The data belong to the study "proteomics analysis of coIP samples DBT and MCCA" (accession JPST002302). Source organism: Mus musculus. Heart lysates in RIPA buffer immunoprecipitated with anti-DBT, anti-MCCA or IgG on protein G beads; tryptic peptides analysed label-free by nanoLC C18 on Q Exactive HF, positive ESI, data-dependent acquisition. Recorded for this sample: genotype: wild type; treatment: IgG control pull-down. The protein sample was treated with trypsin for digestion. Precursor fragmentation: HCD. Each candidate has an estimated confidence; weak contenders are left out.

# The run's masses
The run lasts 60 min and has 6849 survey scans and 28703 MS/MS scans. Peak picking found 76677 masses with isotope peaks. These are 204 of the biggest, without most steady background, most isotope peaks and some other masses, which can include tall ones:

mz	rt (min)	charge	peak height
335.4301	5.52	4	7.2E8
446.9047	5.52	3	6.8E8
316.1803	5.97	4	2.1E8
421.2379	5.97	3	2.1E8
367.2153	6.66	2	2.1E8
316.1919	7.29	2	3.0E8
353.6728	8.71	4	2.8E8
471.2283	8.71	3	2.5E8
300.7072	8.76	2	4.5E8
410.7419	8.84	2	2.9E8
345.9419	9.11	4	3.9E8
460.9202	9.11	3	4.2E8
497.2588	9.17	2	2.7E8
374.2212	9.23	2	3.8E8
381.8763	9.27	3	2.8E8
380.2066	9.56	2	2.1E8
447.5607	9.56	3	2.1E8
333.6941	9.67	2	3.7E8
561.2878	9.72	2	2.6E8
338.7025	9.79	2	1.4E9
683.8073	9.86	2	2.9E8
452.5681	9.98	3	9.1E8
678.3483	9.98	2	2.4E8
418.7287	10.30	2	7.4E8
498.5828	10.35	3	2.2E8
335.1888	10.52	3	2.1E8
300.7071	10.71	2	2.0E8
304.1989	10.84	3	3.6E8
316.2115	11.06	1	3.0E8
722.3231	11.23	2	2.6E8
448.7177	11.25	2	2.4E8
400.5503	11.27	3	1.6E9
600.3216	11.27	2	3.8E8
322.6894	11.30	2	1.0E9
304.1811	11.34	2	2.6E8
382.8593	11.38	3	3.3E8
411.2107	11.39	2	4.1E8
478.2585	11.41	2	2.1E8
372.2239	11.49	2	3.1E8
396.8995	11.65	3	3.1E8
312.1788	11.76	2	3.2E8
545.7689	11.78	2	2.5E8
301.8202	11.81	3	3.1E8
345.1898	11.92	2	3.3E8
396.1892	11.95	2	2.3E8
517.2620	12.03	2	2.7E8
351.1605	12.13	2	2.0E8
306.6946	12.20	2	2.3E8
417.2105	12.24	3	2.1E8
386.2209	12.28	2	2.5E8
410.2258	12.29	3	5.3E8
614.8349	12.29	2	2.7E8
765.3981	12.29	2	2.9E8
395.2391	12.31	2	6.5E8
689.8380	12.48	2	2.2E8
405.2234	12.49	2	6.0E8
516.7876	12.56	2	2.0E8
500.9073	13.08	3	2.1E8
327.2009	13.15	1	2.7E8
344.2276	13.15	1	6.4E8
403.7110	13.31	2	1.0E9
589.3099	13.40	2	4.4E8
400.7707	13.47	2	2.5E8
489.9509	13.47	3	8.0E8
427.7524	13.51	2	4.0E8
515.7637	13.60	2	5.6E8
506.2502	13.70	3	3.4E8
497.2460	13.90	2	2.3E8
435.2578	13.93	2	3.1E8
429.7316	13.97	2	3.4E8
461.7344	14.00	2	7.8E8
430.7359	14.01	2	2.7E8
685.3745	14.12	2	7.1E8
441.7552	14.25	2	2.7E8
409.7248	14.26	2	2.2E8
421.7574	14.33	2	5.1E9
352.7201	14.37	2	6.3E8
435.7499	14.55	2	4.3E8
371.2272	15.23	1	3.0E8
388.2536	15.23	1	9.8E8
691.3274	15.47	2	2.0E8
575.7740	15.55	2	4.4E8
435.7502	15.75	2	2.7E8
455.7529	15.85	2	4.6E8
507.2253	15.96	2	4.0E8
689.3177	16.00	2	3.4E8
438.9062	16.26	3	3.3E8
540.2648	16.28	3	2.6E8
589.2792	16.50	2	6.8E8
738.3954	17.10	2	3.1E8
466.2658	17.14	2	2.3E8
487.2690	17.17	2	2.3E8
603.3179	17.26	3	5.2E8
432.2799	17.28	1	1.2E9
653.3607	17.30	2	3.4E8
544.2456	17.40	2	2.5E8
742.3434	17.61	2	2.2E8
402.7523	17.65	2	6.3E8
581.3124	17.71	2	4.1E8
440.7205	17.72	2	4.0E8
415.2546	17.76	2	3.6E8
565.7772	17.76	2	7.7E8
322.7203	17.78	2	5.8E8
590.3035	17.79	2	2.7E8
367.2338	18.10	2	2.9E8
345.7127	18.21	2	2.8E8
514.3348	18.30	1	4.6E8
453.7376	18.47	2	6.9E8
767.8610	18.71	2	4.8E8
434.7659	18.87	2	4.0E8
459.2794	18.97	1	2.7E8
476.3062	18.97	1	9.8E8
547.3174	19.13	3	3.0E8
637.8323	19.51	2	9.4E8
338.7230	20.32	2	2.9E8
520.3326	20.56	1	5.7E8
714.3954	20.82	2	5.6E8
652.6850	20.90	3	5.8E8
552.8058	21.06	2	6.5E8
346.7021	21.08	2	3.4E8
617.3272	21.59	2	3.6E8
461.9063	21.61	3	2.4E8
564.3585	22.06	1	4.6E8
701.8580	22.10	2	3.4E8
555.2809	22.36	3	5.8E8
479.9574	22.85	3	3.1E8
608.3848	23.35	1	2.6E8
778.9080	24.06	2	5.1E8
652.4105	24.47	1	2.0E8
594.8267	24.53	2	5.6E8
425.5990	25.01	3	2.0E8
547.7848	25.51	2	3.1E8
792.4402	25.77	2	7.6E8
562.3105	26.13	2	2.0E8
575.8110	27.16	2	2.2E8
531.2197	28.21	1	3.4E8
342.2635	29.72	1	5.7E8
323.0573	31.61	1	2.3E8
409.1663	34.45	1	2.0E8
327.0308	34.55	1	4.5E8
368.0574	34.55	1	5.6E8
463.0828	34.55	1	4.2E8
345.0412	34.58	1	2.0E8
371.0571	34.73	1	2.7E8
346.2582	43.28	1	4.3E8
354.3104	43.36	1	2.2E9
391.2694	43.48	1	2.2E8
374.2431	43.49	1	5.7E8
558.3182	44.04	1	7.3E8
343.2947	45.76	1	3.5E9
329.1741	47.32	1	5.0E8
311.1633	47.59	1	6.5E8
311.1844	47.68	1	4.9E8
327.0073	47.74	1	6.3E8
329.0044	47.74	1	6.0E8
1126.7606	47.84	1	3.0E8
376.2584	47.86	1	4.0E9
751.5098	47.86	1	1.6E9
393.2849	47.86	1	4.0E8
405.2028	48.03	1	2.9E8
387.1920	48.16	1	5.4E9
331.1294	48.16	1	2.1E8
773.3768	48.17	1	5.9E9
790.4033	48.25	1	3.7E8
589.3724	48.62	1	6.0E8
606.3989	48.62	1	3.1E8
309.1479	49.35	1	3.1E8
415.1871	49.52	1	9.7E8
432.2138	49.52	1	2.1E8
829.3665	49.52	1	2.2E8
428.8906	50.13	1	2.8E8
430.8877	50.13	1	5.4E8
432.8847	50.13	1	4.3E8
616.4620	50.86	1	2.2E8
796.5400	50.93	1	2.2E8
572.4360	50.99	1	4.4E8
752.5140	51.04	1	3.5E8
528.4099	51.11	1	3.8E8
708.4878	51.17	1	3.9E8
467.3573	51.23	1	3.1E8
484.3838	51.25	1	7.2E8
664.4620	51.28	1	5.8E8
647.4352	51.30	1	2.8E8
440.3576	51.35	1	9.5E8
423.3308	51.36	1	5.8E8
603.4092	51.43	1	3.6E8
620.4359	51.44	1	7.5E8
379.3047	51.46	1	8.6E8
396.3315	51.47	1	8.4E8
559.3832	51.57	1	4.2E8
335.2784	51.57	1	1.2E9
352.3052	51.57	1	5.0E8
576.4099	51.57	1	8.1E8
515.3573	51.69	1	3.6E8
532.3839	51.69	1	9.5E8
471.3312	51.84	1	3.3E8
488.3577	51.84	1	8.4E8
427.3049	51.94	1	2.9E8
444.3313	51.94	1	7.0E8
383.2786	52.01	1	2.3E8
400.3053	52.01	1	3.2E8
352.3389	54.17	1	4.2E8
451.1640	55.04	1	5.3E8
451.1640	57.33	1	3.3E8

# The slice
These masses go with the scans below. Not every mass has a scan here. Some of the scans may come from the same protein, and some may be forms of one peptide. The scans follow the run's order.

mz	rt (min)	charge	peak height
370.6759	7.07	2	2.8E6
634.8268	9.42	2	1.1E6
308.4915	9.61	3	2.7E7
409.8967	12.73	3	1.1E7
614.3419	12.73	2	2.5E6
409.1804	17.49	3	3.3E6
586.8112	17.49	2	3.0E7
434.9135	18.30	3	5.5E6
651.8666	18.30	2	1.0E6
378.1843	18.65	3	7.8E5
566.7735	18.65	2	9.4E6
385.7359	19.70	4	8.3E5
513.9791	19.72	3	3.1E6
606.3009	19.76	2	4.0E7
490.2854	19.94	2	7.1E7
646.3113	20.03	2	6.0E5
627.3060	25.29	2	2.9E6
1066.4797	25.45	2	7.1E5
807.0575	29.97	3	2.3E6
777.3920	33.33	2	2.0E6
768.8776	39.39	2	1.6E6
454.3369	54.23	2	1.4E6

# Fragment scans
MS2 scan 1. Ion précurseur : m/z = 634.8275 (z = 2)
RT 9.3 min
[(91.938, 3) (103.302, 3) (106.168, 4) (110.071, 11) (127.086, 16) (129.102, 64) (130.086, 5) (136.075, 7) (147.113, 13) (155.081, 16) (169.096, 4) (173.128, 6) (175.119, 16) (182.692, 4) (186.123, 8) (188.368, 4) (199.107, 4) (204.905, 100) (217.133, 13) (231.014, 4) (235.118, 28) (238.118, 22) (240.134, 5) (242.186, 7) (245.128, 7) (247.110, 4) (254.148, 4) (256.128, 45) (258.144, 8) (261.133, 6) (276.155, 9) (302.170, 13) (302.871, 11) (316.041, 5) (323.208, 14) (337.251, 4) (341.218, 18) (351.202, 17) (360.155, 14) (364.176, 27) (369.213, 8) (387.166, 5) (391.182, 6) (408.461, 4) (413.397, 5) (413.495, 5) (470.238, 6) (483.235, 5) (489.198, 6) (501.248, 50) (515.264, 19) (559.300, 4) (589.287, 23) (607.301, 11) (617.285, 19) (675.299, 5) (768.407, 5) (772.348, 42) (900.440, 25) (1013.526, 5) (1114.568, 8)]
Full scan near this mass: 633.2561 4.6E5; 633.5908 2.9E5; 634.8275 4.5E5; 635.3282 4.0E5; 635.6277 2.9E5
Ion assignments: [(147.113, "y1 +K"), (501.248, "y4 +PPC(+57.02)"), (675.299, "y5 +C(+71.04)"), (772.348, "y6 +P"), (900.440, "y7 +K"), (1013.526, "y8 +I"), (1114.568, "y9 +T"), (155.081, "b2 +GP"), (256.128, "b3 +T"), (369.213, "b4 +I"), (768.407, "b7 +KPC(+71.04)"), (129.102, "y1-H2O"), (130.086, "y1-NH3"), (387.166, "y3-NH3"), (483.235, "y4-H2O"), (238.118, "b3-H2O"), (351.202, "b4-H2O"), (127.086, "a2"), (341.218, "a4")]
Top candidate: GPTIKPC(+71.04)PPC(+57.02)K, probable
Protein: Immunoglobulin heavy constant gamma 2A (Ighg2a, P01865) (or a close relative)

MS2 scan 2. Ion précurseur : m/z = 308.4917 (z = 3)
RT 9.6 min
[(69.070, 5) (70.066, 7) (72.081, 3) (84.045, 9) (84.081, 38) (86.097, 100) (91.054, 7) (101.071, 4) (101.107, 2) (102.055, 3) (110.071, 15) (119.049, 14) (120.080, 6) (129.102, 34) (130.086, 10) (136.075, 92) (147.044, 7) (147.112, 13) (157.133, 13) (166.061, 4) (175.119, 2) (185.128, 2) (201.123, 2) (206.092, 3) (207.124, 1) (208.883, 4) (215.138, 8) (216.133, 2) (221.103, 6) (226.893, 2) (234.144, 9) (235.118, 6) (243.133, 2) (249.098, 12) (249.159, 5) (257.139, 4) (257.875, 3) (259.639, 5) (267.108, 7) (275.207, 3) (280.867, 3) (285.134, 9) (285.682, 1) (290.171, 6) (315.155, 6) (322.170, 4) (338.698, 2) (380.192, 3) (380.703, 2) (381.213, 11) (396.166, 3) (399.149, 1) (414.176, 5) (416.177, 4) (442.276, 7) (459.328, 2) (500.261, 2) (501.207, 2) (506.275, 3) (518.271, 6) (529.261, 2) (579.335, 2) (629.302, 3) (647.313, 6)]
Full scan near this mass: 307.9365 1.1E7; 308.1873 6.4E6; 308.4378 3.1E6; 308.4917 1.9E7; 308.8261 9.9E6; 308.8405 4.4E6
Ion assignments: [(147.112, "y1 +K"), (234.144, "y2 +S"), (381.213, "y3 +F"), (518.271, "y4 +H"), (259.639, "y4^2"), (647.313, "y5 +E"), (380.703, "y6^2 +I"), (129.102, "y1-H2O"), (130.086, "y1-NH3"), (216.133, "y2-H2O"), (500.261, "y4-H2O"), (629.302, "y5-H2O"), (315.155, "y5-H2O^2"), (249.159, "a2"), (215.138, "internal IE-CO"), (243.133, "internal IE"), (249.098, "internal EH-H2O"), (257.139, "internal HF-CO"), (267.108, "internal EH"), (285.134, "internal HF"), (380.192, "internal IEH"), (396.166, "internal EHF-H2O"), (414.176, "internal EHF"), (501.207, "internal EHFS"), (84.045, "imm(E-H2O)"), (84.081, "imm(K-NH3)"), (86.097, "imm(L/I)"), (101.107, "imm(K)"), (102.055, "imm(E)"), (110.071, "imm(H)"), (120.080, "imm(F)"), (136.075, "imm(Y)")]
Top candidate: YIEHFSK, confident
Protein: [Pyruvate dehydrogenase (acetyl-transferring)] kinase isozyme 2, mitochondrial (Pdk2, Q9JK42)

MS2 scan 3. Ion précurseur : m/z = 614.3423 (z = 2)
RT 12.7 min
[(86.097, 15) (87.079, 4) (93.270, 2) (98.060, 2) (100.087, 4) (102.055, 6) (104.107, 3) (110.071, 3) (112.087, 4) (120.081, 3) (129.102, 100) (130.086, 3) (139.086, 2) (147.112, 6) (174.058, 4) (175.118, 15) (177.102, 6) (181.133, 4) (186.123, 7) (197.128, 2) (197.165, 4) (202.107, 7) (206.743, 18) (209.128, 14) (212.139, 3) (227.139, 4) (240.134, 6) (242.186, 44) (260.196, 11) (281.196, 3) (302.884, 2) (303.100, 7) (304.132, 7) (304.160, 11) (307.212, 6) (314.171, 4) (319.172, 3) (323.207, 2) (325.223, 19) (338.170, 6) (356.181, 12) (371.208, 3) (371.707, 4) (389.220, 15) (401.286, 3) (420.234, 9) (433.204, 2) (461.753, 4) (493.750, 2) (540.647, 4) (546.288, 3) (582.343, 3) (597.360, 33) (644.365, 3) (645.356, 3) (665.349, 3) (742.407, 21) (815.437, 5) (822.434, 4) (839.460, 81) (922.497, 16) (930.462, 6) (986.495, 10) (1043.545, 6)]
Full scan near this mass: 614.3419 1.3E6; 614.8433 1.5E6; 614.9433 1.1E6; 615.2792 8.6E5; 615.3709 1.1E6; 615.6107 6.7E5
Ion assignments: [(175.118, "y1 +R"), (304.160, "y2 +E"), (433.204, "y3 +E"), (546.288, "y4 +L"), (645.356, "y5 +V"), (742.407, "y6 +P"), (371.707, "y6^2"), (839.460, "y7 +P"), (420.234, "y7^2"), (986.495, "y8 +M(+15.99)"), (493.750, "y8^2"), (242.186, "b2 +LK"), (389.220, "b3 +M(+15.99)"), (822.434, "y7-NH3"), (922.497, "y8-CH4SO"), (461.753, "y8-CH4SO^2"), (325.223, "b3-CH4SO"), (371.208, "b3-H2O"), (582.343, "prec-CH4SO^2"), (665.349, "internal PPVLEE"), (86.097, "imm(L/I)"), (102.055, "imm(E)"), (112.087, "imm(R-NH3)")]
Top candidate: LKM(+15.99)PPVLEER, confident
Protein: Small ribosomal subunit protein mS22 (Mrps22, Q9CXW2)
Probable second peptide in the scan: GKLDGNQDLIR, charge 2, m/z 614.83; its peaks: b2 186.123, y3 401.286, y7 815.437, y8 930.462, y9 1043.545

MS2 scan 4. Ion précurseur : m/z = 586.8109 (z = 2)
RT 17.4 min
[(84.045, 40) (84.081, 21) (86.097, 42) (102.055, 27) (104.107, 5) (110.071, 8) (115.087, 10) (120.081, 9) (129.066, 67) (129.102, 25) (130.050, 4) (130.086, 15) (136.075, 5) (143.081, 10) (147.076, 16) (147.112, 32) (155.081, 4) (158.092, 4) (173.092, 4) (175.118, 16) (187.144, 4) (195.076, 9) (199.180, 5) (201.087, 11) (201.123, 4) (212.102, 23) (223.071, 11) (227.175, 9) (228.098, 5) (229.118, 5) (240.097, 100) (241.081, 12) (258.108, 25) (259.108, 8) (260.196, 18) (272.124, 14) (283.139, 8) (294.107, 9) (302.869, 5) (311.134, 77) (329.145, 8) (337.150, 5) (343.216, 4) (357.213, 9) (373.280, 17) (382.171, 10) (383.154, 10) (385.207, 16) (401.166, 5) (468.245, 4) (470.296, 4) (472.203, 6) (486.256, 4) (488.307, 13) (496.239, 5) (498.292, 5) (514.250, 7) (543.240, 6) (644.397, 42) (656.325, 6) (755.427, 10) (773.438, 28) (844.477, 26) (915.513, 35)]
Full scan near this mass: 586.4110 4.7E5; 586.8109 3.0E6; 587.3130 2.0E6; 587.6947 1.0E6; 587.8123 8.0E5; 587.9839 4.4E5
Ion assignments: [(147.112, "y1 +K"), (260.196, "y2 +I"), (373.280, "y3 +L"), (488.307, "y4 +D"), (644.397, "y6 +GV"), (773.438, "y7 +E"), (844.477, "y8 +A"), (915.513, "y9 +A"), (258.108, "b2 +EQ"), (329.145, "b3 +A"), (129.102, "y1-H2O"), (130.086, "y1-NH3"), (470.296, "y4-H2O"), (755.427, "y7-H2O"), (240.097, "b2-H2O"), (241.081, "b2-NH3"), (311.134, "b3-H2O"), (382.171, "b4-H2O"), (383.154, "b4-NH3"), (102.055, "a1"), (115.087, "internal AA-CO"), (143.081, "internal AA"), (173.092, "internal AE-CO"), (199.180, "internal LI-CO"), (201.087, "internal AE"), (201.123, "internal DL-CO"), (227.175, "internal LI"), (229.118, "internal DL"), (272.124, "internal AAE"), (385.207, "internal GVDL"), (401.166, "internal EGVD"), (84.045, "imm(E-H2O)"), (84.081, "imm(K-NH3)"), (86.097, "imm(L/I)")]
Top candidate: EQAAEGVDLIK, confident
Protein: Small ribosomal subunit protein mS22 (Mrps22, Q9CXW2)

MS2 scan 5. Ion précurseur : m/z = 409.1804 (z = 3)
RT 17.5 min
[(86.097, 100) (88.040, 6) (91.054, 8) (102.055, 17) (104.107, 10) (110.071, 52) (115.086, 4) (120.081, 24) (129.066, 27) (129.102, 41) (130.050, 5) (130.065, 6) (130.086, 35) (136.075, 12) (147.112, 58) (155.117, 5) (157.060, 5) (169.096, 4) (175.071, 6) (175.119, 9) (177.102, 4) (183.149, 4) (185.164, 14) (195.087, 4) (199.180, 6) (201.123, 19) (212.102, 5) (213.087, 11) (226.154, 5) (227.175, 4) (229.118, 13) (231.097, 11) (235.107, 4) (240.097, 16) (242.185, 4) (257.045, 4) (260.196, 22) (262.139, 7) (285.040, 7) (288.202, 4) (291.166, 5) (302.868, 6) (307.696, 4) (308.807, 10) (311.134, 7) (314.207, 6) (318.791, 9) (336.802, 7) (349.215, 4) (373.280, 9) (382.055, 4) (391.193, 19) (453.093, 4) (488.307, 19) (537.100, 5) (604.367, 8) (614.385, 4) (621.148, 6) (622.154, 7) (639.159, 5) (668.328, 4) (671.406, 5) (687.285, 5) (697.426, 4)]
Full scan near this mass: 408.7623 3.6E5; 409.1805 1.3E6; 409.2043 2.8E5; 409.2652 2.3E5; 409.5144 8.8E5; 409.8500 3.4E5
Compared with scan 4, the neutral mass is about 52.91 Da heavier. Recurring here: scan 4's y1, y2, y3 and y4. Moved by the same mass: scan 4's b3 to 382.055.
Ion assignments: [(147.112, "y1 +K"), (260.196, "y2 +I"), (373.280, "y3 +L"), (488.307, "y4 +D"), (382.055, "b3 +E(+52.91)QA"), (453.093, "b4 +A"), (639.159, "b6 +EG"), (129.102, "y1-H2O"), (130.086, "y1-NH3"), (242.185, "y2-H2O"), (621.148, "b6-H2O"), (86.097, "imm(L/I)"), (88.040, "imm(D)"), (102.055, "imm(E)")]
Top candidate: EQAAEGVDLIK with an iron(III) ion in place of three protons (+52.911 Da) (unlocalised), probable
Protein: Small ribosomal subunit protein mS22 (Mrps22, Q9CXW2)

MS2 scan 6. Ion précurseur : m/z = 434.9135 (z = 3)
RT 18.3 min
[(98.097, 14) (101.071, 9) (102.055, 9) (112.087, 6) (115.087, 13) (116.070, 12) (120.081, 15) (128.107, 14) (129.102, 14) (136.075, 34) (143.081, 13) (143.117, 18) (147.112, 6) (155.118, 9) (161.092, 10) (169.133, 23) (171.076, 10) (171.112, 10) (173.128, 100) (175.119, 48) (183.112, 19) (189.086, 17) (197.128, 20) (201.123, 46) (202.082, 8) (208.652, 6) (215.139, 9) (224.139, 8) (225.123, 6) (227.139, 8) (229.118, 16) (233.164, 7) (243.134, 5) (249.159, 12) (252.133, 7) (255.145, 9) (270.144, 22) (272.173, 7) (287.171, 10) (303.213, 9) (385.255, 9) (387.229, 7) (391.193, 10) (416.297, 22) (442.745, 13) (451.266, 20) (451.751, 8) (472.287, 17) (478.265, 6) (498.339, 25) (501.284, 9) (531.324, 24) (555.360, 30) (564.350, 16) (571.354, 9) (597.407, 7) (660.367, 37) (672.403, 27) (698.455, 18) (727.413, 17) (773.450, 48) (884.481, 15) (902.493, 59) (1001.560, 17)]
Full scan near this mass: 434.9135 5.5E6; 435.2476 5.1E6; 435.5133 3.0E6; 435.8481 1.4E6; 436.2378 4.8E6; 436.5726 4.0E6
Ion assignments: [(175.119, "y1 +R"), (303.213, "y2 +K"), (416.297, "y3 +L"), (208.652, "y3^2"), (531.324, "y4 +D"), (660.367, "y5 +E"), (773.450, "y6 +L"), (387.229, "y6^2"), (902.493, "y7 +E"), (451.751, "y7^2"), (1001.560, "y8 +V"), (501.284, "y8^2"), (201.123, "b2 +IS"), (884.481, "y7-H2O"), (442.745, "y7-H2O^2"), (183.112, "b2-H2O"), (173.128, "a2"), (161.092, "internal ST-CO"), (171.076, "internal ST-H2O"), (189.086, "internal ST"), (215.139, "internal EL-CO"), (225.123, "internal EL-H2O"), (229.118, "internal VE"), (243.134, "internal EL"), (102.055, "imm(E)"), (112.087, "imm(R-NH3)")]
Top candidate: ISTVELEDLKR, confident
Protein: Asporin (Aspn, Q99MQ4)

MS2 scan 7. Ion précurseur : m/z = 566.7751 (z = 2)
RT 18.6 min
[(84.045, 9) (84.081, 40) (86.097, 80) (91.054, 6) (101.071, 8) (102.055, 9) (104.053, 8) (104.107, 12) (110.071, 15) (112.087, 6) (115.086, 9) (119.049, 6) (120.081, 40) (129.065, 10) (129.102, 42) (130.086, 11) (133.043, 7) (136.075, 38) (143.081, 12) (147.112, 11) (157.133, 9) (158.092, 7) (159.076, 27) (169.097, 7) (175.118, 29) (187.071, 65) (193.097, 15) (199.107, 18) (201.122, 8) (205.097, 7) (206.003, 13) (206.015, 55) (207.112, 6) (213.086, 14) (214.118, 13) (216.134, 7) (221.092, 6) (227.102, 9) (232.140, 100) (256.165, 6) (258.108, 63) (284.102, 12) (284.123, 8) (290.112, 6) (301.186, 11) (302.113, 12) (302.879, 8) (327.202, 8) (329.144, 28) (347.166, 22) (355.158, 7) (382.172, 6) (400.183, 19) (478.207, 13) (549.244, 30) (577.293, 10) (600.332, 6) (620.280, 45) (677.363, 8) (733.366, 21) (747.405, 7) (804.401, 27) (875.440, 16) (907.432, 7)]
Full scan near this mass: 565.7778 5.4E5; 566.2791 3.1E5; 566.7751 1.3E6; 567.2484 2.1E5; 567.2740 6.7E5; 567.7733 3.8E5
Ion assignments: [(175.118, "y1 +R"), (232.140, "y2 +G"), (347.166, "y3 +N(+0.98)"), (478.207, "y4 +M"), (549.244, "y5 +A"), (620.280, "y6 +A"), (733.366, "y7 +L"), (804.401, "y8 +A"), (875.440, "y9 +A"), (187.071, "b2 +DA"), (258.108, "b3 +A"), (329.144, "b4 +A"), (400.183, "b5 +A"), (158.092, "y1-NH3"), (382.172, "b5-H2O"), (159.076, "a2"), (115.086, "internal AA-CO"), (143.081, "internal AA"), (214.118, "internal AAA"), (256.165, "internal AAL"), (327.202, "internal AAAL"), (86.097, "imm(L/I)"), (104.053, "imm(M)"), (112.087, "imm(R-NH3)")]
Top candidate: DAAAALAAMN(+0.98)GR, confident
Protein: Nucleolysin TIAR (Tial1, P70318)

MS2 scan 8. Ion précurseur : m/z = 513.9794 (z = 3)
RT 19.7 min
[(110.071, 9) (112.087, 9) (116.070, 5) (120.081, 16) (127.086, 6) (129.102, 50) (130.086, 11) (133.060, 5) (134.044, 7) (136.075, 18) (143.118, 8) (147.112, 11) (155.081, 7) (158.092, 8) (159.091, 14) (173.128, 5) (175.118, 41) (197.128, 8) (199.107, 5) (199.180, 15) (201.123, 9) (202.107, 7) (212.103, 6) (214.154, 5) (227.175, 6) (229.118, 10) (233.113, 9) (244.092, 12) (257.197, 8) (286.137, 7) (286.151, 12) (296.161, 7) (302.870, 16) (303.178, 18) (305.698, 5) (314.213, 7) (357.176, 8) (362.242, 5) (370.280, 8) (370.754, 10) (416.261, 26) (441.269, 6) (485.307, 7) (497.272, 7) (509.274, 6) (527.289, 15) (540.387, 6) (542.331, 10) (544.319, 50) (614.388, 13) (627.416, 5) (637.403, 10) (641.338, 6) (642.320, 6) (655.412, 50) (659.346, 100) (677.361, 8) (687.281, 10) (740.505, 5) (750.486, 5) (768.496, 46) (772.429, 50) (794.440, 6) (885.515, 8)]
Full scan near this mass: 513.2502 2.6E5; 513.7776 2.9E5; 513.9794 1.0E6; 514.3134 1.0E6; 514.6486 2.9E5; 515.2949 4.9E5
Ion assignments: [(175.118, "y1 +R"), (303.178, "y2 +Q"), (416.261, "y3 +I"), (544.319, "y4 +Q"), (659.346, "y5 +D"), (772.429, "y6 +I"), (885.515, "y7 +L"), (257.197, "b2 +KK"), (129.102, "b2^2"), (370.280, "b3 +I"), (485.307, "b4 +D"), (542.331, "b5 +G"), (655.412, "b6 +L"), (768.496, "b7 +L"), (158.092, "y1-NH3"), (286.151, "y2-NH3"), (527.289, "y4-NH3"), (641.338, "y5-H2O"), (642.320, "y5-NH3"), (637.403, "b6-H2O"), (750.486, "b7-H2O"), (627.416, "a6"), (740.505, "a7"), (199.180, "internal LL-CO"), (201.123, "internal ID-CO"), (227.175, "internal LL"), (229.118, "internal ID"), (244.092, "internal DQ"), (286.137, "internal IDG"), (357.176, "internal IDQ"), (112.087, "imm(R-NH3)")]
Top candidate: KKIDGLLIDQIQR, confident
Protein: Small ribosomal subunit protein mS22 (Mrps22, Q9CXW2)

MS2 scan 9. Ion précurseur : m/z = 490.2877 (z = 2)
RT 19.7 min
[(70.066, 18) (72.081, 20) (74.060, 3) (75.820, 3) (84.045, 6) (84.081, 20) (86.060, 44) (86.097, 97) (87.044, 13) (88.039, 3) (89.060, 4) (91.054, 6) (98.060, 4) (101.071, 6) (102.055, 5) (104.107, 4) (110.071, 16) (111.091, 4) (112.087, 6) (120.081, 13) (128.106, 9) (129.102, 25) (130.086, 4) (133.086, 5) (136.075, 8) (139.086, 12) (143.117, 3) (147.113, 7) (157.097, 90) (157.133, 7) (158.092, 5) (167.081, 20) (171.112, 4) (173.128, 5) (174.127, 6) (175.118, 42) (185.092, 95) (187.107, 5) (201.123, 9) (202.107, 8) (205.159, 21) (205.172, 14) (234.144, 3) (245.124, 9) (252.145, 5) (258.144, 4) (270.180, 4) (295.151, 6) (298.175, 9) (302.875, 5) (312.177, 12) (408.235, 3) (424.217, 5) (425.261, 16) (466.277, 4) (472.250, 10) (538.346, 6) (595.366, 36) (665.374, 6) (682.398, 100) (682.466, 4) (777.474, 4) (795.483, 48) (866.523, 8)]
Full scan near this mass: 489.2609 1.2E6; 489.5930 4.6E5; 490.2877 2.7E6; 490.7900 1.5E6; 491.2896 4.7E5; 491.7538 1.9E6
Ion assignments: [(175.118, "y1 +R"), (312.177, "y2 +H"), (425.261, "y3 +L"), (538.346, "y4 +L"), (595.366, "y5 +G"), (682.398, "y6 +S"), (795.483, "y7 +L"), (866.523, "y8 +A"), (185.092, "b2 +(+42.01)-AA"), (298.175, "b3 +L"), (158.092, "y1-NH3"), (295.151, "y2-NH3"), (408.235, "y3-NH3"), (665.374, "y6-NH3"), (777.474, "y7-H2O"), (167.081, "b2-H2O"), (424.217, "b5-H2O"), (86.060, "a1"), (157.097, "a2"), (270.180, "a3"), (143.117, "internal GL-CO"), (171.112, "internal GL"), (173.128, "internal LS-CO"), (201.123, "internal LS"), (258.144, "internal LSG"), (86.097, "imm(L/I)"), (110.071, "imm(H)"), (112.087, "imm(R-NH3)")]
Top candidate: (+42.01)-AALSGLLHR, probable
Protein: Trifunctional enzyme subunit beta, mitochondrial (Hadhb, Q99JY0)

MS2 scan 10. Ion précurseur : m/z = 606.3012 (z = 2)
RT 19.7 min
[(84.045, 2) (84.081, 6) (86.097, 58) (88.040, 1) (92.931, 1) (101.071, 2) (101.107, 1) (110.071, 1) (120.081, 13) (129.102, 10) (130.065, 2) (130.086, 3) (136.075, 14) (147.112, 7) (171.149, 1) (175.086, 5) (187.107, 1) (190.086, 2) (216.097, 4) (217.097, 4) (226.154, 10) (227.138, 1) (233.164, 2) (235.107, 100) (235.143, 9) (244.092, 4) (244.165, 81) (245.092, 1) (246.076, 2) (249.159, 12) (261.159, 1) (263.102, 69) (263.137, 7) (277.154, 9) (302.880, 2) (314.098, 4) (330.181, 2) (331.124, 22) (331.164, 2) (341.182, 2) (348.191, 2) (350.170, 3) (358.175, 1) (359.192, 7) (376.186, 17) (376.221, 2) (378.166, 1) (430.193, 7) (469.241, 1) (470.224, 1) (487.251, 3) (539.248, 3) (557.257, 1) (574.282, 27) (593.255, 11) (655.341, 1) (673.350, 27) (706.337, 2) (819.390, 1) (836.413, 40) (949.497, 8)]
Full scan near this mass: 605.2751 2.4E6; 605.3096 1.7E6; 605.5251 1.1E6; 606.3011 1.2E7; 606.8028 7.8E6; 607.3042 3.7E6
Ion assignments: [(147.112, "y1 +K"), (244.165, "y2 +P"), (359.192, "y3 +D"), (487.251, "y4 +Q"), (574.282, "y5 +S"), (673.350, "y6 +V"), (836.413, "y7 +Y"), (949.497, "y8 +I"), (263.102, "b2 +DF"), (376.186, "b3 +I"), (539.248, "b4 +Y"), (129.102, "y1-H2O"), (130.086, "y1-NH3"), (226.154, "y2-H2O"), (227.138, "y2-NH3"), (341.182, "y3-H2O"), (469.241, "y4-H2O"), (470.224, "y4-NH3"), (557.257, "y5-NH3"), (655.341, "y6-H2O"), (819.390, "y7-NH3"), (245.092, "b2-H2O"), (358.175, "b3-H2O"), (88.040, "a1"), (235.107, "a2"), (348.191, "a3"), (187.107, "internal VS"), (216.097, "internal SQ"), (233.164, "internal FI-CO"), (235.143, "internal YV-CO"), (244.092, "internal QD"), (249.159, "internal IY-CO"), (261.159, "internal FI"), (263.137, "internal YV"), (277.154, "internal IY"), (331.124, "internal SQD"), (350.170, "internal YVS"), (376.221, "internal IYV"), (430.193, "internal VSQD"), (84.045, "imm(Q-NH3)"), (84.081, "imm(K-NH3)"), (86.097, "imm(L/I)"), (101.071, "imm(Q)"), (101.107, "imm(K)"), (120.081, "imm(F)"), (136.075, "imm(Y)")]
Top candidate: DFIYVSQDPK, confident
Protein: Trifunctional enzyme subunit beta, mitochondrial (Hadhb, Q99JY0)

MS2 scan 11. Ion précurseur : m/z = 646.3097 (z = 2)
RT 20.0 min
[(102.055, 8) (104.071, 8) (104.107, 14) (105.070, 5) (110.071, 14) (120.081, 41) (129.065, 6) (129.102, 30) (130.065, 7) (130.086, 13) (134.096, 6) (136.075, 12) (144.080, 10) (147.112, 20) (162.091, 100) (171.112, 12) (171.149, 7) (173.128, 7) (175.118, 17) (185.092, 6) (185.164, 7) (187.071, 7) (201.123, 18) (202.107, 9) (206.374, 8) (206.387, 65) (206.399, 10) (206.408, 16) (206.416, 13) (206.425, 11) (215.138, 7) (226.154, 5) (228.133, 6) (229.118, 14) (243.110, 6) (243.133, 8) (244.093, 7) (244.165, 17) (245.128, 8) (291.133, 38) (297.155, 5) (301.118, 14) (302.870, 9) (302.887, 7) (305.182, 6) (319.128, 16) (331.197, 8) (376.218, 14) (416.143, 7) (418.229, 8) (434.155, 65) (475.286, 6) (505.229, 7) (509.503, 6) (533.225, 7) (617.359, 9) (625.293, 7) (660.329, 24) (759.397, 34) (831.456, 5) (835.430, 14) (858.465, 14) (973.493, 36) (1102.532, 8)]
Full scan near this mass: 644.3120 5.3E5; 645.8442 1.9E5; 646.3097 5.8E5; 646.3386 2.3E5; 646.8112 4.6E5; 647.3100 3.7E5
Ion assignments: [(147.112, "y1 +K"), (244.165, "y2 +P"), (331.197, "y3 +S"), (418.229, "y4 +S"), (660.329, "y6 +NQ"), (759.397, "y7 +V"), (858.465, "y8 +V"), (973.493, "y9 +D"), (1102.532, "y10 +E"), (319.128, "b2 +(+42.01)-FE"), (434.155, "b3 +D"), (533.225, "b4 +V"), (129.102, "y1-H2O"), (130.086, "y1-NH3"), (226.154, "y2-H2O"), (301.118, "b2-H2O"), (416.143, "b3-H2O"), (162.091, "a1"), (291.133, "a2"), (505.229, "a4"), (185.092, "internal SP"), (243.110, "internal NQ"), (102.055, "imm(E)"), (120.081, "imm(F)")]
Top candidate: (+42.01)-FEDVVNQSSPK, likely
Protein: Nucleolysin TIAR (Tial1, P70318), if the peptide is right

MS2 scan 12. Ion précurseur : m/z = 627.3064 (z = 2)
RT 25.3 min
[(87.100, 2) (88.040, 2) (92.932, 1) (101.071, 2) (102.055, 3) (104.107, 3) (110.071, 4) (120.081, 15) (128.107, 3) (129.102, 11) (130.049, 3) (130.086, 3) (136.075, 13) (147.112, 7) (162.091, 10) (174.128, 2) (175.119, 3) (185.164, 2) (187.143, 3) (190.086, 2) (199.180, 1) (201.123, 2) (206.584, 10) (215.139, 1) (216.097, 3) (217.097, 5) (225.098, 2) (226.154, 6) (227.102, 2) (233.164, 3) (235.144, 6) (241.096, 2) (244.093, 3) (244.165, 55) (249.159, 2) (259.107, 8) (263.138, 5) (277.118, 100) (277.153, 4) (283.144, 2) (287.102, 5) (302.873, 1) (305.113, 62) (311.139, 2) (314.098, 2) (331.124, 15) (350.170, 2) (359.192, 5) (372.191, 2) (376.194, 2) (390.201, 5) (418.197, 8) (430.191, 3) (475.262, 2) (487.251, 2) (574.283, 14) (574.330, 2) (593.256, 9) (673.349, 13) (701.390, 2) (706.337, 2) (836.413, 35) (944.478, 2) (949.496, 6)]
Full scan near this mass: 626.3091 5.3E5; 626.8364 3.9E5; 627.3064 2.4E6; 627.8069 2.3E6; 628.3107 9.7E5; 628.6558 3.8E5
Relative to scan 10, this peptide measures about 42.01 Da heavier. Recurring here: that scan's y1, y2, y3, y4, y5, y6, y7 and y8. Shifted by that mass: that scan's b2 to 305.113, b3 to 418.197.
Ion assignments: [(147.112, "y1 +K"), (244.165, "y2 +P"), (359.192, "y3 +D"), (487.251, "y4 +Q"), (574.283, "y5 +S"), (673.349, "y6 +V"), (836.413, "y7 +Y"), (949.496, "y8 +I"), (305.113, "b2 +(+42.01)-DF"), (418.197, "b3 +I"), (129.102, "y1-H2O"), (130.086, "y1-NH3"), (226.154, "y2-H2O"), (287.102, "b2-H2O"), (130.049, "a1"), (277.118, "a2"), (390.201, "a3"), (216.097, "internal SQ"), (235.144, "internal YV-CO"), (244.093, "internal QD"), (249.159, "internal IY-CO"), (263.138, "internal YV"), (277.153, "internal IY"), (331.124, "internal SQD"), (350.170, "internal YVS"), (430.191, "internal VSQD"), (88.040, "imm(D)"), (101.071, "imm(Q)"), (120.081, "imm(F)"), (136.075, "imm(Y)")]
Top candidate: (+42.01)-DFIYVSQDPK, likely
Protein: Trifunctional enzyme subunit beta, mitochondrial (Hadhb, Q99JY0), if the peptide is right

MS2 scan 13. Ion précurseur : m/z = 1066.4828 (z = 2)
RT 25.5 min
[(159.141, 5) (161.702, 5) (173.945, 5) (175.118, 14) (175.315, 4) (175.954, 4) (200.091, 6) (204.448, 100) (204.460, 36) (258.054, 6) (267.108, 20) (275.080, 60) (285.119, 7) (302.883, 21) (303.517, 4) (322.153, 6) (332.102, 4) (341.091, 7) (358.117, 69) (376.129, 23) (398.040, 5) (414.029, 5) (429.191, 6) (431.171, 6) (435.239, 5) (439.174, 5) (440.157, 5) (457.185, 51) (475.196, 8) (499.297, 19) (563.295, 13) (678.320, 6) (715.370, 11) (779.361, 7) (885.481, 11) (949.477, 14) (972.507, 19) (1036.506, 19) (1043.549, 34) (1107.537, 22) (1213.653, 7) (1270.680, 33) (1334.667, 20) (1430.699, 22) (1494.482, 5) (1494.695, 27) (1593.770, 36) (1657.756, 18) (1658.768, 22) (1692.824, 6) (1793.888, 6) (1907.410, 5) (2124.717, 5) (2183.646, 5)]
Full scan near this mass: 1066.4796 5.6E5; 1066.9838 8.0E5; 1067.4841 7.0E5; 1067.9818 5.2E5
Ion assignments: [(175.118, "y1 +R"), (322.153, "y2 +M(+15.99)"), (435.239, "y3 +L"), (563.295, "y4 +Q"), (678.320, "y5 +D"), (779.361, "y6 +T"), (949.477, "y8 +GL"), (1036.506, "y9 +S"), (1107.537, "y10 +A"), (1334.667, "y13 +GGI"), (1494.695, "y14 +C(+57.02)"), (1657.756, "y15 +Y"), (275.080, "b2 +NC(+57.02)"), (376.129, "b3 +T"), (475.196, "b4 +V"), (499.297, "y4-CH4SO"), (715.370, "y6-CH4SO"), (885.481, "y8-CH4SO"), (972.507, "y9-CH4SO"), (1043.549, "y10-CH4SO"), (1213.653, "y12-CH4SO"), (1430.699, "y14-CH4SO"), (1593.770, "y15-CH4SO"), (1692.824, "y16-CH4SO"), (1793.888, "y17-CH4SO"), (258.054, "b2-NH3"), (358.117, "b3-H2O"), (457.185, "b4-H2O"), (1658.768, "y15 13C")]
Top candidate: NC(+57.02)TVYC(+57.02)GGIASGLTDQLM(+15.99)R, confident
Protein: Nucleolysin TIAR (Tial1, P70318)

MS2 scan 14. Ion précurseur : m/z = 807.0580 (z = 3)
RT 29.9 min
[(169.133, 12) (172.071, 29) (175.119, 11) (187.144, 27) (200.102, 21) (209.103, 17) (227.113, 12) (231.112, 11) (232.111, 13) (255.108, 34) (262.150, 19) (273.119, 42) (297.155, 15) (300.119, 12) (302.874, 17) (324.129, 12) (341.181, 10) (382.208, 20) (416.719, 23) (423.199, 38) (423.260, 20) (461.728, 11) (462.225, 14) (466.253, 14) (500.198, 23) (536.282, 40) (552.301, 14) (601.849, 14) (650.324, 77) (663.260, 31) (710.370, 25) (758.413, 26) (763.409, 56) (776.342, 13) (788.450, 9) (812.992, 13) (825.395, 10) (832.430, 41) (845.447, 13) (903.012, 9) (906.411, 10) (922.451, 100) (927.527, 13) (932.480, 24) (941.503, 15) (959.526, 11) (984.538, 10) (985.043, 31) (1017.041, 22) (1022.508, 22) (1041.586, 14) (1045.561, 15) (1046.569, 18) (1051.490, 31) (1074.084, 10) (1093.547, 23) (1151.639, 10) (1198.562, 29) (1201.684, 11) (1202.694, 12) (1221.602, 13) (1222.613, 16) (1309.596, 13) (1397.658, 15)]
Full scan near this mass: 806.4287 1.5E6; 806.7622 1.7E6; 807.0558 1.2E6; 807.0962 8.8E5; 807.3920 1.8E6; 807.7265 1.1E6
Ion assignments: [(423.260, "y3 +YIK"), (552.301, "y4 +E"), (710.370, "y6 +SA"), (825.395, "y7 +D"), (922.451, "y8 +P"), (461.728, "y8^2"), (1051.490, "y9 +E"), (1198.562, "y10 +F"), (1397.658, "y12 +AQ"), (209.103, "b2 +HA"), (324.129, "b3 +D"), (423.199, "b4 +V"), (536.282, "b5 +L"), (650.324, "b6 +N"), (763.409, "b7 +L"), (382.208, "b7^2"), (462.225, "b8^2 +C(+57.02)"), (1022.508, "b9 +V"), (1093.547, "b10 +A"), (1221.602, "b11 +Q"), (1309.596, "y11-NH3"), (906.411, "b8-NH3"), (200.102, "internal AQ"), (300.119, "internal PDS"), (500.198, "internal PDSAE"), (663.260, "internal PDSAEY"), (1222.613, "b11 13C")]
Top candidate: HADVLNLC(+57.02)VAQFEPDSAEYIK, confident
Protein: Small ribosomal subunit protein mS22 (Mrps22, Q9CXW2)

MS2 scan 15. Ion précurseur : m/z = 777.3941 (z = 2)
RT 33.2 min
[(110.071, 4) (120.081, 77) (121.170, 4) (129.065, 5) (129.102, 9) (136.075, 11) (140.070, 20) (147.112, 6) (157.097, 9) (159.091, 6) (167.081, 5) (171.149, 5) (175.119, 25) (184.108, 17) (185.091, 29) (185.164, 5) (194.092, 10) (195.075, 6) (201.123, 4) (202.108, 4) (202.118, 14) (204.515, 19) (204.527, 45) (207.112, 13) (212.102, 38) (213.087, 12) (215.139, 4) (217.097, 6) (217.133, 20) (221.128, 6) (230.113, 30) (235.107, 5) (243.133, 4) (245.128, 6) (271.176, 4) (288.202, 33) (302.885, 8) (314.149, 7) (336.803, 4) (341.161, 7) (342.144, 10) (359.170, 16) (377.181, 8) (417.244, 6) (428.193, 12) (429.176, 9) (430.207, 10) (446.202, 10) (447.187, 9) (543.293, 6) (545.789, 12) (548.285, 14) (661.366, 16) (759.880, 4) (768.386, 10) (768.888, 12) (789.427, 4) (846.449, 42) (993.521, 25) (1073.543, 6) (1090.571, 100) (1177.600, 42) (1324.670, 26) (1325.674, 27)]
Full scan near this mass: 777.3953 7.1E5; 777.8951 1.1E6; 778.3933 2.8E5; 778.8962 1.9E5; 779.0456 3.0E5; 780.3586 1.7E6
Ion assignments: [(175.119, "y1 +R"), (288.202, "y2 +I"), (417.244, "y3 +E"), (548.285, "y4 +M"), (661.366, "y5 +I"), (789.427, "y6 +Q"), (846.449, "y7 +G"), (993.521, "y8 +F"), (1090.571, "y9 +P"), (545.789, "y9^2"), (1177.600, "y10 +S"), (1324.670, "y11 +F"), (230.113, "b2 +QT"), (377.181, "b3 +F"), (271.176, "y2-NH3"), (1073.543, "y9-NH3"), (212.102, "b2-H2O"), (213.087, "b2-NH3"), (359.170, "b3-H2O"), (446.202, "b4-H2O"), (447.187, "b4-NH3"), (202.118, "a2"), (768.386, "prec-H2O^2"), (157.097, "internal SP-CO"), (167.081, "internal SP-H2O"), (185.091, "internal SP"), (207.112, "internal FS-CO"), (215.139, "internal EI-CO"), (217.097, "internal FS-H2O"), (217.133, "internal PF-CO"), (235.107, "internal FS"), (243.133, "internal EI"), (245.128, "internal PF"), (430.207, "internal PFGQ"), (543.293, "internal PFGQI"), (120.081, "imm(F)"), (768.888, "prec-H2O^2 13C"), (1325.674, "y11 13C")]
Top candidate: QTFSPFGQIMEIR, confident
Protein: Nucleolysin TIAR (Tial1, P70318) (or a close relative)

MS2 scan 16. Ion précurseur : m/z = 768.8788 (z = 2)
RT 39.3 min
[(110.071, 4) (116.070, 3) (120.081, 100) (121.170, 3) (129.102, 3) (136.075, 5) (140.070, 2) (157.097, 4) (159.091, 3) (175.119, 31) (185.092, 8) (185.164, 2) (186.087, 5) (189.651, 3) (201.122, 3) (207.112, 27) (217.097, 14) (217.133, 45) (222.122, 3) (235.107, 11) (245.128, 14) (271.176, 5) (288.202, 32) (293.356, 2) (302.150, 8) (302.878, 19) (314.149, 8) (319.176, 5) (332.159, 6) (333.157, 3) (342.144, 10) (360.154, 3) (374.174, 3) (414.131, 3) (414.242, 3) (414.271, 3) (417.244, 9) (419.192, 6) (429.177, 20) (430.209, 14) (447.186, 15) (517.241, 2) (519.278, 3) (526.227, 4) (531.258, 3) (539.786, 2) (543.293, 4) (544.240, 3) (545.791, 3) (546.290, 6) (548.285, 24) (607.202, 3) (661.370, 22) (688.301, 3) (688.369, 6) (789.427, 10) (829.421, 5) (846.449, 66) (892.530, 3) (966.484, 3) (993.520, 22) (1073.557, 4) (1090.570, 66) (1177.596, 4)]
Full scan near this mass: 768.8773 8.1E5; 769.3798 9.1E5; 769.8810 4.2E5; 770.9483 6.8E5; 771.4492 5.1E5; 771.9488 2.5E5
Compared with scan 15, this peptide measures about 17.03 Da lighter. The peaks in common include that scan's y4, y5, y6, y7, y8, y9, y9^2 and y10. Moved by the same mass: that scan's b3 to 360.154.
Ion assignments: [(175.119, "y1 +R"), (288.202, "y2 +I"), (417.244, "y3 +E"), (548.285, "y4 +M"), (661.370, "y5 +I"), (789.427, "y6 +Q"), (846.449, "y7 +G"), (993.520, "y8 +F"), (1090.570, "y9 +P"), (545.791, "y9^2"), (1177.596, "y10 +S"), (360.154, "b3 +(-17.03)-QTF"), (447.186, "b4 +S"), (544.240, "b5 +P"), (271.176, "y2-NH3"), (531.258, "y4-NH3"), (829.421, "y7-NH3"), (342.144, "b3-H2O"), (429.177, "b4-H2O"), (526.227, "b5-H2O"), (185.092, "a2"), (332.159, "a3"), (419.192, "a4"), (186.087, "internal GQ"), (207.112, "internal FS-CO"), (217.097, "internal FS-H2O"), (217.133, "internal PF-CO"), (235.107, "internal FS"), (245.128, "internal PF"), (302.150, "internal PFG"), (333.157, "internal FGQ"), (374.174, "internal IME"), (430.209, "internal PFGQ"), (543.293, "internal PFGQI"), (120.081, "imm(F)")]
Top candidate: (-17.03)-QTFSPFGQIMEIR, confident
Protein: Nucleolysin TIAR (Tial1, P70318) (or a close relative)

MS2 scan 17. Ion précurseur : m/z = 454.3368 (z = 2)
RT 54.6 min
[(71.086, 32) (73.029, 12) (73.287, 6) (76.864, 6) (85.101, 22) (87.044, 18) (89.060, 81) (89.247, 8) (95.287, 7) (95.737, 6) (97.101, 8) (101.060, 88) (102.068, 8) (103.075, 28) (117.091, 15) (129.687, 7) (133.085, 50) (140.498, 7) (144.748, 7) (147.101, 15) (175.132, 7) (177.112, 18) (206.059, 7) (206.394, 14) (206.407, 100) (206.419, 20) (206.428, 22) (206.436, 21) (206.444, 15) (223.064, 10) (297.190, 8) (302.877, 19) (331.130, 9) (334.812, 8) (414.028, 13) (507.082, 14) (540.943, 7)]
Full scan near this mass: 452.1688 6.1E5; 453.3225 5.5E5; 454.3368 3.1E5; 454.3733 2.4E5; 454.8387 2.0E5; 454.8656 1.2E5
Ion assignments: none made
Top candidate: unidentified

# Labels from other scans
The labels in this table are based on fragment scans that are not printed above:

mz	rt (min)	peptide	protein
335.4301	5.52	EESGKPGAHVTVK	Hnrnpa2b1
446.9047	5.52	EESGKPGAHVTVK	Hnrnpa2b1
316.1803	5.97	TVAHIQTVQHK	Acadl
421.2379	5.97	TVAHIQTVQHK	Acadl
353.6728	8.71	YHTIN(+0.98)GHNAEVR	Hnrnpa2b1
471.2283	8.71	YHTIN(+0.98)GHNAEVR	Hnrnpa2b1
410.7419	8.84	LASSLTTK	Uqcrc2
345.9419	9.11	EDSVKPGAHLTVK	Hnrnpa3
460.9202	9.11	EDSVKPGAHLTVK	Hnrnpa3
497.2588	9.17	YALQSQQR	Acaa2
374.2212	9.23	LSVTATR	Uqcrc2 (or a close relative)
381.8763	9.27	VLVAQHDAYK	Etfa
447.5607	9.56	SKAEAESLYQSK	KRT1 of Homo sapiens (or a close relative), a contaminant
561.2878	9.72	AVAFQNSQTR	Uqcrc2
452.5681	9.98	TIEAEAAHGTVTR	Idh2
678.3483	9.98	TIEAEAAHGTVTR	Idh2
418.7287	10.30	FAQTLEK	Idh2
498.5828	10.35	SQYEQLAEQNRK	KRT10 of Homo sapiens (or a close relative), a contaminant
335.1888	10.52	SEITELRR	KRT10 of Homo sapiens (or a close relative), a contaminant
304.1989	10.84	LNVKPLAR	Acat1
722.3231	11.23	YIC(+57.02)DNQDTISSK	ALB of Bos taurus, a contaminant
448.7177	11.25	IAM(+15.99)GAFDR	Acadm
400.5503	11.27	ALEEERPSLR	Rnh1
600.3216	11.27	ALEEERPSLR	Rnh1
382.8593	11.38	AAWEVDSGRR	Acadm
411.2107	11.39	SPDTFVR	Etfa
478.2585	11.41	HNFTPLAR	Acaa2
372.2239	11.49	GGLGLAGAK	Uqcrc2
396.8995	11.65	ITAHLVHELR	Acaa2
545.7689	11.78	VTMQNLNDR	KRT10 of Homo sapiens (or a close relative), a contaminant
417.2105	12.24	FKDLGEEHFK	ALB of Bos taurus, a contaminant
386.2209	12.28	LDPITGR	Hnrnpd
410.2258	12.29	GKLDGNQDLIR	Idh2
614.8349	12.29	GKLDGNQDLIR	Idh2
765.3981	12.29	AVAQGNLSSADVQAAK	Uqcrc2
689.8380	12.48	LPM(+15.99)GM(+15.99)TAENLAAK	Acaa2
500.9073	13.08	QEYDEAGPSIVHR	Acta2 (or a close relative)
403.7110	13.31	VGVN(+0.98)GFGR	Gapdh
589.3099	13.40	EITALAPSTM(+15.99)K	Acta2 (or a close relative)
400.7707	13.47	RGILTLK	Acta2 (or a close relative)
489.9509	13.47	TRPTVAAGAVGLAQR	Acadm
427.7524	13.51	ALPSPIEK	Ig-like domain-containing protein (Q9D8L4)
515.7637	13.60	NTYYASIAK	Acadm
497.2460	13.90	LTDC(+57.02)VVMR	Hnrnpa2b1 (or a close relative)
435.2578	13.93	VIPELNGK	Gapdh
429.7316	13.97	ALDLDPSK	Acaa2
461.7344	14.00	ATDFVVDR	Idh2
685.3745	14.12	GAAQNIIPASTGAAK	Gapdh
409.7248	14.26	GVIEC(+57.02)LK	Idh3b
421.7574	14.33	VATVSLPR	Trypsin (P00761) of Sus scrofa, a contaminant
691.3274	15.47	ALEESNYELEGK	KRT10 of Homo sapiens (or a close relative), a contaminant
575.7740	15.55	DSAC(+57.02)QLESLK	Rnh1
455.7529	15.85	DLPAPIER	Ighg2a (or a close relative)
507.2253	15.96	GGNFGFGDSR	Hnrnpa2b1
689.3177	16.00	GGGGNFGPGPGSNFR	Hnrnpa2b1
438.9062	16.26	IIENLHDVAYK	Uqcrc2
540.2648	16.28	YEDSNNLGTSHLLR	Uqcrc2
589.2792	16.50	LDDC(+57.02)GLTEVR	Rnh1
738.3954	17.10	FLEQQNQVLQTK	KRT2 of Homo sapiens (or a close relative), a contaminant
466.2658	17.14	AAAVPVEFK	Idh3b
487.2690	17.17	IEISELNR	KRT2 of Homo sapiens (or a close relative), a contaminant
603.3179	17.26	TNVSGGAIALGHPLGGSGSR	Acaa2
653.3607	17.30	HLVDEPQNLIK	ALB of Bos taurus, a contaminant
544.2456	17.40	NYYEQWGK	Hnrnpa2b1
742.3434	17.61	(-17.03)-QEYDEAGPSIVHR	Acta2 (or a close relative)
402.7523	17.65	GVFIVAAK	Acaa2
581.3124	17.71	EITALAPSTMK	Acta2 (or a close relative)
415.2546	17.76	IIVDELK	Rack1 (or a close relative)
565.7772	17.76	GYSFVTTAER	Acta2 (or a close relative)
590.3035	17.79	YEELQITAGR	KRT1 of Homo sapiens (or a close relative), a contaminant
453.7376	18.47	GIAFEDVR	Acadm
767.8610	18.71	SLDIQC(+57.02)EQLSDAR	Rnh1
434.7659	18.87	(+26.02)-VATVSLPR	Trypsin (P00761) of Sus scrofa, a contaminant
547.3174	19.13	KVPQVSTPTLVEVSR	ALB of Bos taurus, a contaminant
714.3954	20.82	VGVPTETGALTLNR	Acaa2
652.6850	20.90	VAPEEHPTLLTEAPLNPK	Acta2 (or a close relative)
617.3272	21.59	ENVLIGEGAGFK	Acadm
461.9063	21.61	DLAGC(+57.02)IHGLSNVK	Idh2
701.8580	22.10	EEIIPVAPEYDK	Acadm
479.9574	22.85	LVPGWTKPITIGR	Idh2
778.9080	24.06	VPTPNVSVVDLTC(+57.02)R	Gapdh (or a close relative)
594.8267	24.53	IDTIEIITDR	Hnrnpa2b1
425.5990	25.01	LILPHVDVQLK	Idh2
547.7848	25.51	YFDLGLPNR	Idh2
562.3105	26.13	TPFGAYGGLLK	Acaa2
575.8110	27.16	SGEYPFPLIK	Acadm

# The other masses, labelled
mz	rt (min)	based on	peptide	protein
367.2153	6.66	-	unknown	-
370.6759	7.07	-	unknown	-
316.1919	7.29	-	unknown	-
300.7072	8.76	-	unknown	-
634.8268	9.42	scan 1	GPTIKPC(+71.04)PPC(+57.02)K	Ighg2a (or a close relative)
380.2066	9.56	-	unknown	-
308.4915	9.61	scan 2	YIEHFSK	Pdk2
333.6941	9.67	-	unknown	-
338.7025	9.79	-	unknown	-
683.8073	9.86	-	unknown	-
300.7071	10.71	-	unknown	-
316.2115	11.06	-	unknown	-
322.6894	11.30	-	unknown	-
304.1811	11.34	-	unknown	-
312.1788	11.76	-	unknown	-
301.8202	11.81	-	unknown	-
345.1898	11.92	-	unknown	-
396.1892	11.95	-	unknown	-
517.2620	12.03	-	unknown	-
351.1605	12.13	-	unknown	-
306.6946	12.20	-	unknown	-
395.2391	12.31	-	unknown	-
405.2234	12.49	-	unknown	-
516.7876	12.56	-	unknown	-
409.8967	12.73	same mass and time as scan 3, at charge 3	LKM(+15.99)PPVLEER	Mrps22
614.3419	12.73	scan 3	LKM(+15.99)PPVLEER	Mrps22
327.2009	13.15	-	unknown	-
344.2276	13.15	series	probably an ethoxylated polymer, in a series 44.026 Da apart in neutral mass	-
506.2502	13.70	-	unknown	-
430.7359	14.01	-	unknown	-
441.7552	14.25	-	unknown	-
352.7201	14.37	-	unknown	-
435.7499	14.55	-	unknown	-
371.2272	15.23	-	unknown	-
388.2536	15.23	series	probably an ethoxylated polymer, in a series 44.026 Da apart in neutral mass	-
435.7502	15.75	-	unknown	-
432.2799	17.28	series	probably an ethoxylated polymer, in a series 44.026 Da apart in neutral mass	-
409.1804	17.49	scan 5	EQAAEGVDLIK + an iron(III) ion in place of three protons (+52.911 Da) (site open)	Mrps22
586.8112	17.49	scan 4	EQAAEGVDLIK	Mrps22
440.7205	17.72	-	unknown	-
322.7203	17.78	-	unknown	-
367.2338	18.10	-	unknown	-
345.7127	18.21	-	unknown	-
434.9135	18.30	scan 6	ISTVELEDLKR	Aspn
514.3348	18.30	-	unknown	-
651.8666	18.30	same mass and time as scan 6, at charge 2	ISTVELEDLKR	Aspn
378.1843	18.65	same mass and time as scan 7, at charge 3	DAAAALAAMN(+0.98)GR	Tial1
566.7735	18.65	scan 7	DAAAALAAMN(+0.98)GR	Tial1
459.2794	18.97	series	probably an ethoxylated polymer, in a series 44.026 Da apart in neutral mass	-
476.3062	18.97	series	probably an ethoxylated polymer, in a series 44.026 Da apart in neutral mass	-
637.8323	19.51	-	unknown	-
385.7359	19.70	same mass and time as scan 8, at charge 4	KKIDGLLIDQIQR	Mrps22
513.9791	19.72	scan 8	KKIDGLLIDQIQR	Mrps22
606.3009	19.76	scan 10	DFIYVSQDPK	Hadhb
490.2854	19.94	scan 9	(+42.01)-AALSGLLHR	Hadhb
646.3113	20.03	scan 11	(+42.01)-FEDVVNQSSPK (uncertain)	Tial1, if the peptide is right
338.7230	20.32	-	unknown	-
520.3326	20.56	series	probably an ethoxylated polymer, in a series 44.026 Da apart in neutral mass	-
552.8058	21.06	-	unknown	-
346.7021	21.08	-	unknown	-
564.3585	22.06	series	probably an ethoxylated polymer, in a series 44.026 Da apart in neutral mass	-
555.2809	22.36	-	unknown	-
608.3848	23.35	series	probably an ethoxylated polymer, in a series 44.026 Da apart in neutral mass	-
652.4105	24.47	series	probably an ethoxylated polymer, in a series 44.026 Da apart in neutral mass	-
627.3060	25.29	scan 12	(+42.01)-DFIYVSQDPK (uncertain)	Hadhb, if the peptide is right
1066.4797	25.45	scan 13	NC(+57.02)TVYC(+57.02)GGIASGLTDQLM(+15.99)R	Tial1
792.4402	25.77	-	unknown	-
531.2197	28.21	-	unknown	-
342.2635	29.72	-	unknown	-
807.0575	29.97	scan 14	HADVLNLC(+57.02)VAQFEPDSAEYIK	Mrps22
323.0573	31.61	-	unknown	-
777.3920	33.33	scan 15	QTFSPFGQIMEIR	Tial1 (or a close relative)
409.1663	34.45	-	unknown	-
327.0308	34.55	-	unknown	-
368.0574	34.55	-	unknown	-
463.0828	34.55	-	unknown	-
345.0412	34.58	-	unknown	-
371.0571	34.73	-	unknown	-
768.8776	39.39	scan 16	(-17.03)-QTFSPFGQIMEIR	Tial1 (or a close relative)
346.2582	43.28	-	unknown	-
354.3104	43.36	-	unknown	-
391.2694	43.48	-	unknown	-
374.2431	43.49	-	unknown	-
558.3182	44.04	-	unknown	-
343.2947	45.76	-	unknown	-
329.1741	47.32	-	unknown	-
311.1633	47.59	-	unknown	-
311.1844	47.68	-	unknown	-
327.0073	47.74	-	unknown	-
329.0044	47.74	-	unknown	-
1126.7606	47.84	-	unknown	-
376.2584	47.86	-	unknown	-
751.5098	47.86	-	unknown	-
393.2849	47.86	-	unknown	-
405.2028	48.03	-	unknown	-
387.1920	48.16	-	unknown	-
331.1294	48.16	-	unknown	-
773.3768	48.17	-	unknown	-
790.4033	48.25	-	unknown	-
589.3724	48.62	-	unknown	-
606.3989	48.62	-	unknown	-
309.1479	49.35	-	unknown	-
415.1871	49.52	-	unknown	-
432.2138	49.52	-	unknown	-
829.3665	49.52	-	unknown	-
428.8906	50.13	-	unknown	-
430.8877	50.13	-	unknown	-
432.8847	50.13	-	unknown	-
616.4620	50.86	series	probably an ethoxylated polymer, in a series 44.026 Da apart in neutral mass	-
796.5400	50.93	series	probably an ethoxylated polymer, in a series 44.026 Da apart in neutral mass	-
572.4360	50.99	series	probably an ethoxylated polymer, in a series 44.026 Da apart in neutral mass	-
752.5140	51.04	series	probably an ethoxylated polymer, in a series 44.026 Da apart in neutral mass	-
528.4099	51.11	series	probably an ethoxylated polymer, in a series 44.026 Da apart in neutral mass	-
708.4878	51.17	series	probably an ethoxylated polymer, in a series 44.026 Da apart in neutral mass	-
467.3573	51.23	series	probably an ethoxylated polymer, in a series 44.026 Da apart in neutral mass	-
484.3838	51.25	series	probably an ethoxylated polymer, in a series 44.026 Da apart in neutral mass	-
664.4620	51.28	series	probably an ethoxylated polymer, in a series 44.026 Da apart in neutral mass	-
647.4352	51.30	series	probably an ethoxylated polymer, in a series 44.026 Da apart in neutral mass	-
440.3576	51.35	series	probably an ethoxylated polymer, in a series 44.026 Da apart in neutral mass	-
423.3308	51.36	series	probably an ethoxylated polymer, in a series 44.026 Da apart in neutral mass	-
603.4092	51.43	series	probably an ethoxylated polymer, in a series 44.026 Da apart in neutral mass	-
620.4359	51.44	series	probably an ethoxylated polymer, in a series 44.026 Da apart in neutral mass	-
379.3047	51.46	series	probably an ethoxylated polymer, in a series 44.026 Da apart in neutral mass	-
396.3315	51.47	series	probably an ethoxylated polymer, in a series 44.026 Da apart in neutral mass	-
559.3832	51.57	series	probably an ethoxylated polymer, in a series 44.026 Da apart in neutral mass	-
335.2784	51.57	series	probably an ethoxylated polymer, in a series 44.026 Da apart in neutral mass	-
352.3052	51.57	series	probably an ethoxylated polymer, in a series 44.026 Da apart in neutral mass	-
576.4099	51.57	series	probably an ethoxylated polymer, in a series 44.026 Da apart in neutral mass	-
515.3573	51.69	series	probably an ethoxylated polymer, in a series 44.026 Da apart in neutral mass	-
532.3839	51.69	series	probably an ethoxylated polymer, in a series 44.026 Da apart in neutral mass	-
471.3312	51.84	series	probably an ethoxylated polymer, in a series 44.026 Da apart in neutral mass	-
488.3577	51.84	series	probably an ethoxylated polymer, in a series 44.026 Da apart in neutral mass	-
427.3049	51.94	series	probably an ethoxylated polymer, in a series 44.026 Da apart in neutral mass	-
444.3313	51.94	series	probably an ethoxylated polymer, in a series 44.026 Da apart in neutral mass	-
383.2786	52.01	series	probably an ethoxylated polymer, in a series 44.026 Da apart in neutral mass	-
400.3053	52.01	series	probably an ethoxylated polymer, in a series 44.026 Da apart in neutral mass	-
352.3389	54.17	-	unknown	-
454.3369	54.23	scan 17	unknown	-
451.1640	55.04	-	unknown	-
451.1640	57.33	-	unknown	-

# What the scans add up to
- Scans 3, 4, 5, 8 and 14: 4 peptides of Small ribosomal subunit protein mS22 (Mrps22, Q9CXW2). These scans cover residues 125-134, 223-243, 278-290 and 318-328 of its 359 residues.
- Scans 7, 13, 15 and 16: 3 peptides of Nucleolysin TIAR (Tial1, P70318). These scans cover residues 77-88 and 221-252 of its 392 residues. 1 of the peptides could also come from a close relative. Scan 11 may belong here too.
- Scans 9 and 10: 2 peptides of Trifunctional enzyme subunit beta, mitochondrial (Hadhb, Q99JY0). These scans cover residues 83-91 and 340-349 of its 475 residues. Scan 12 may belong here too.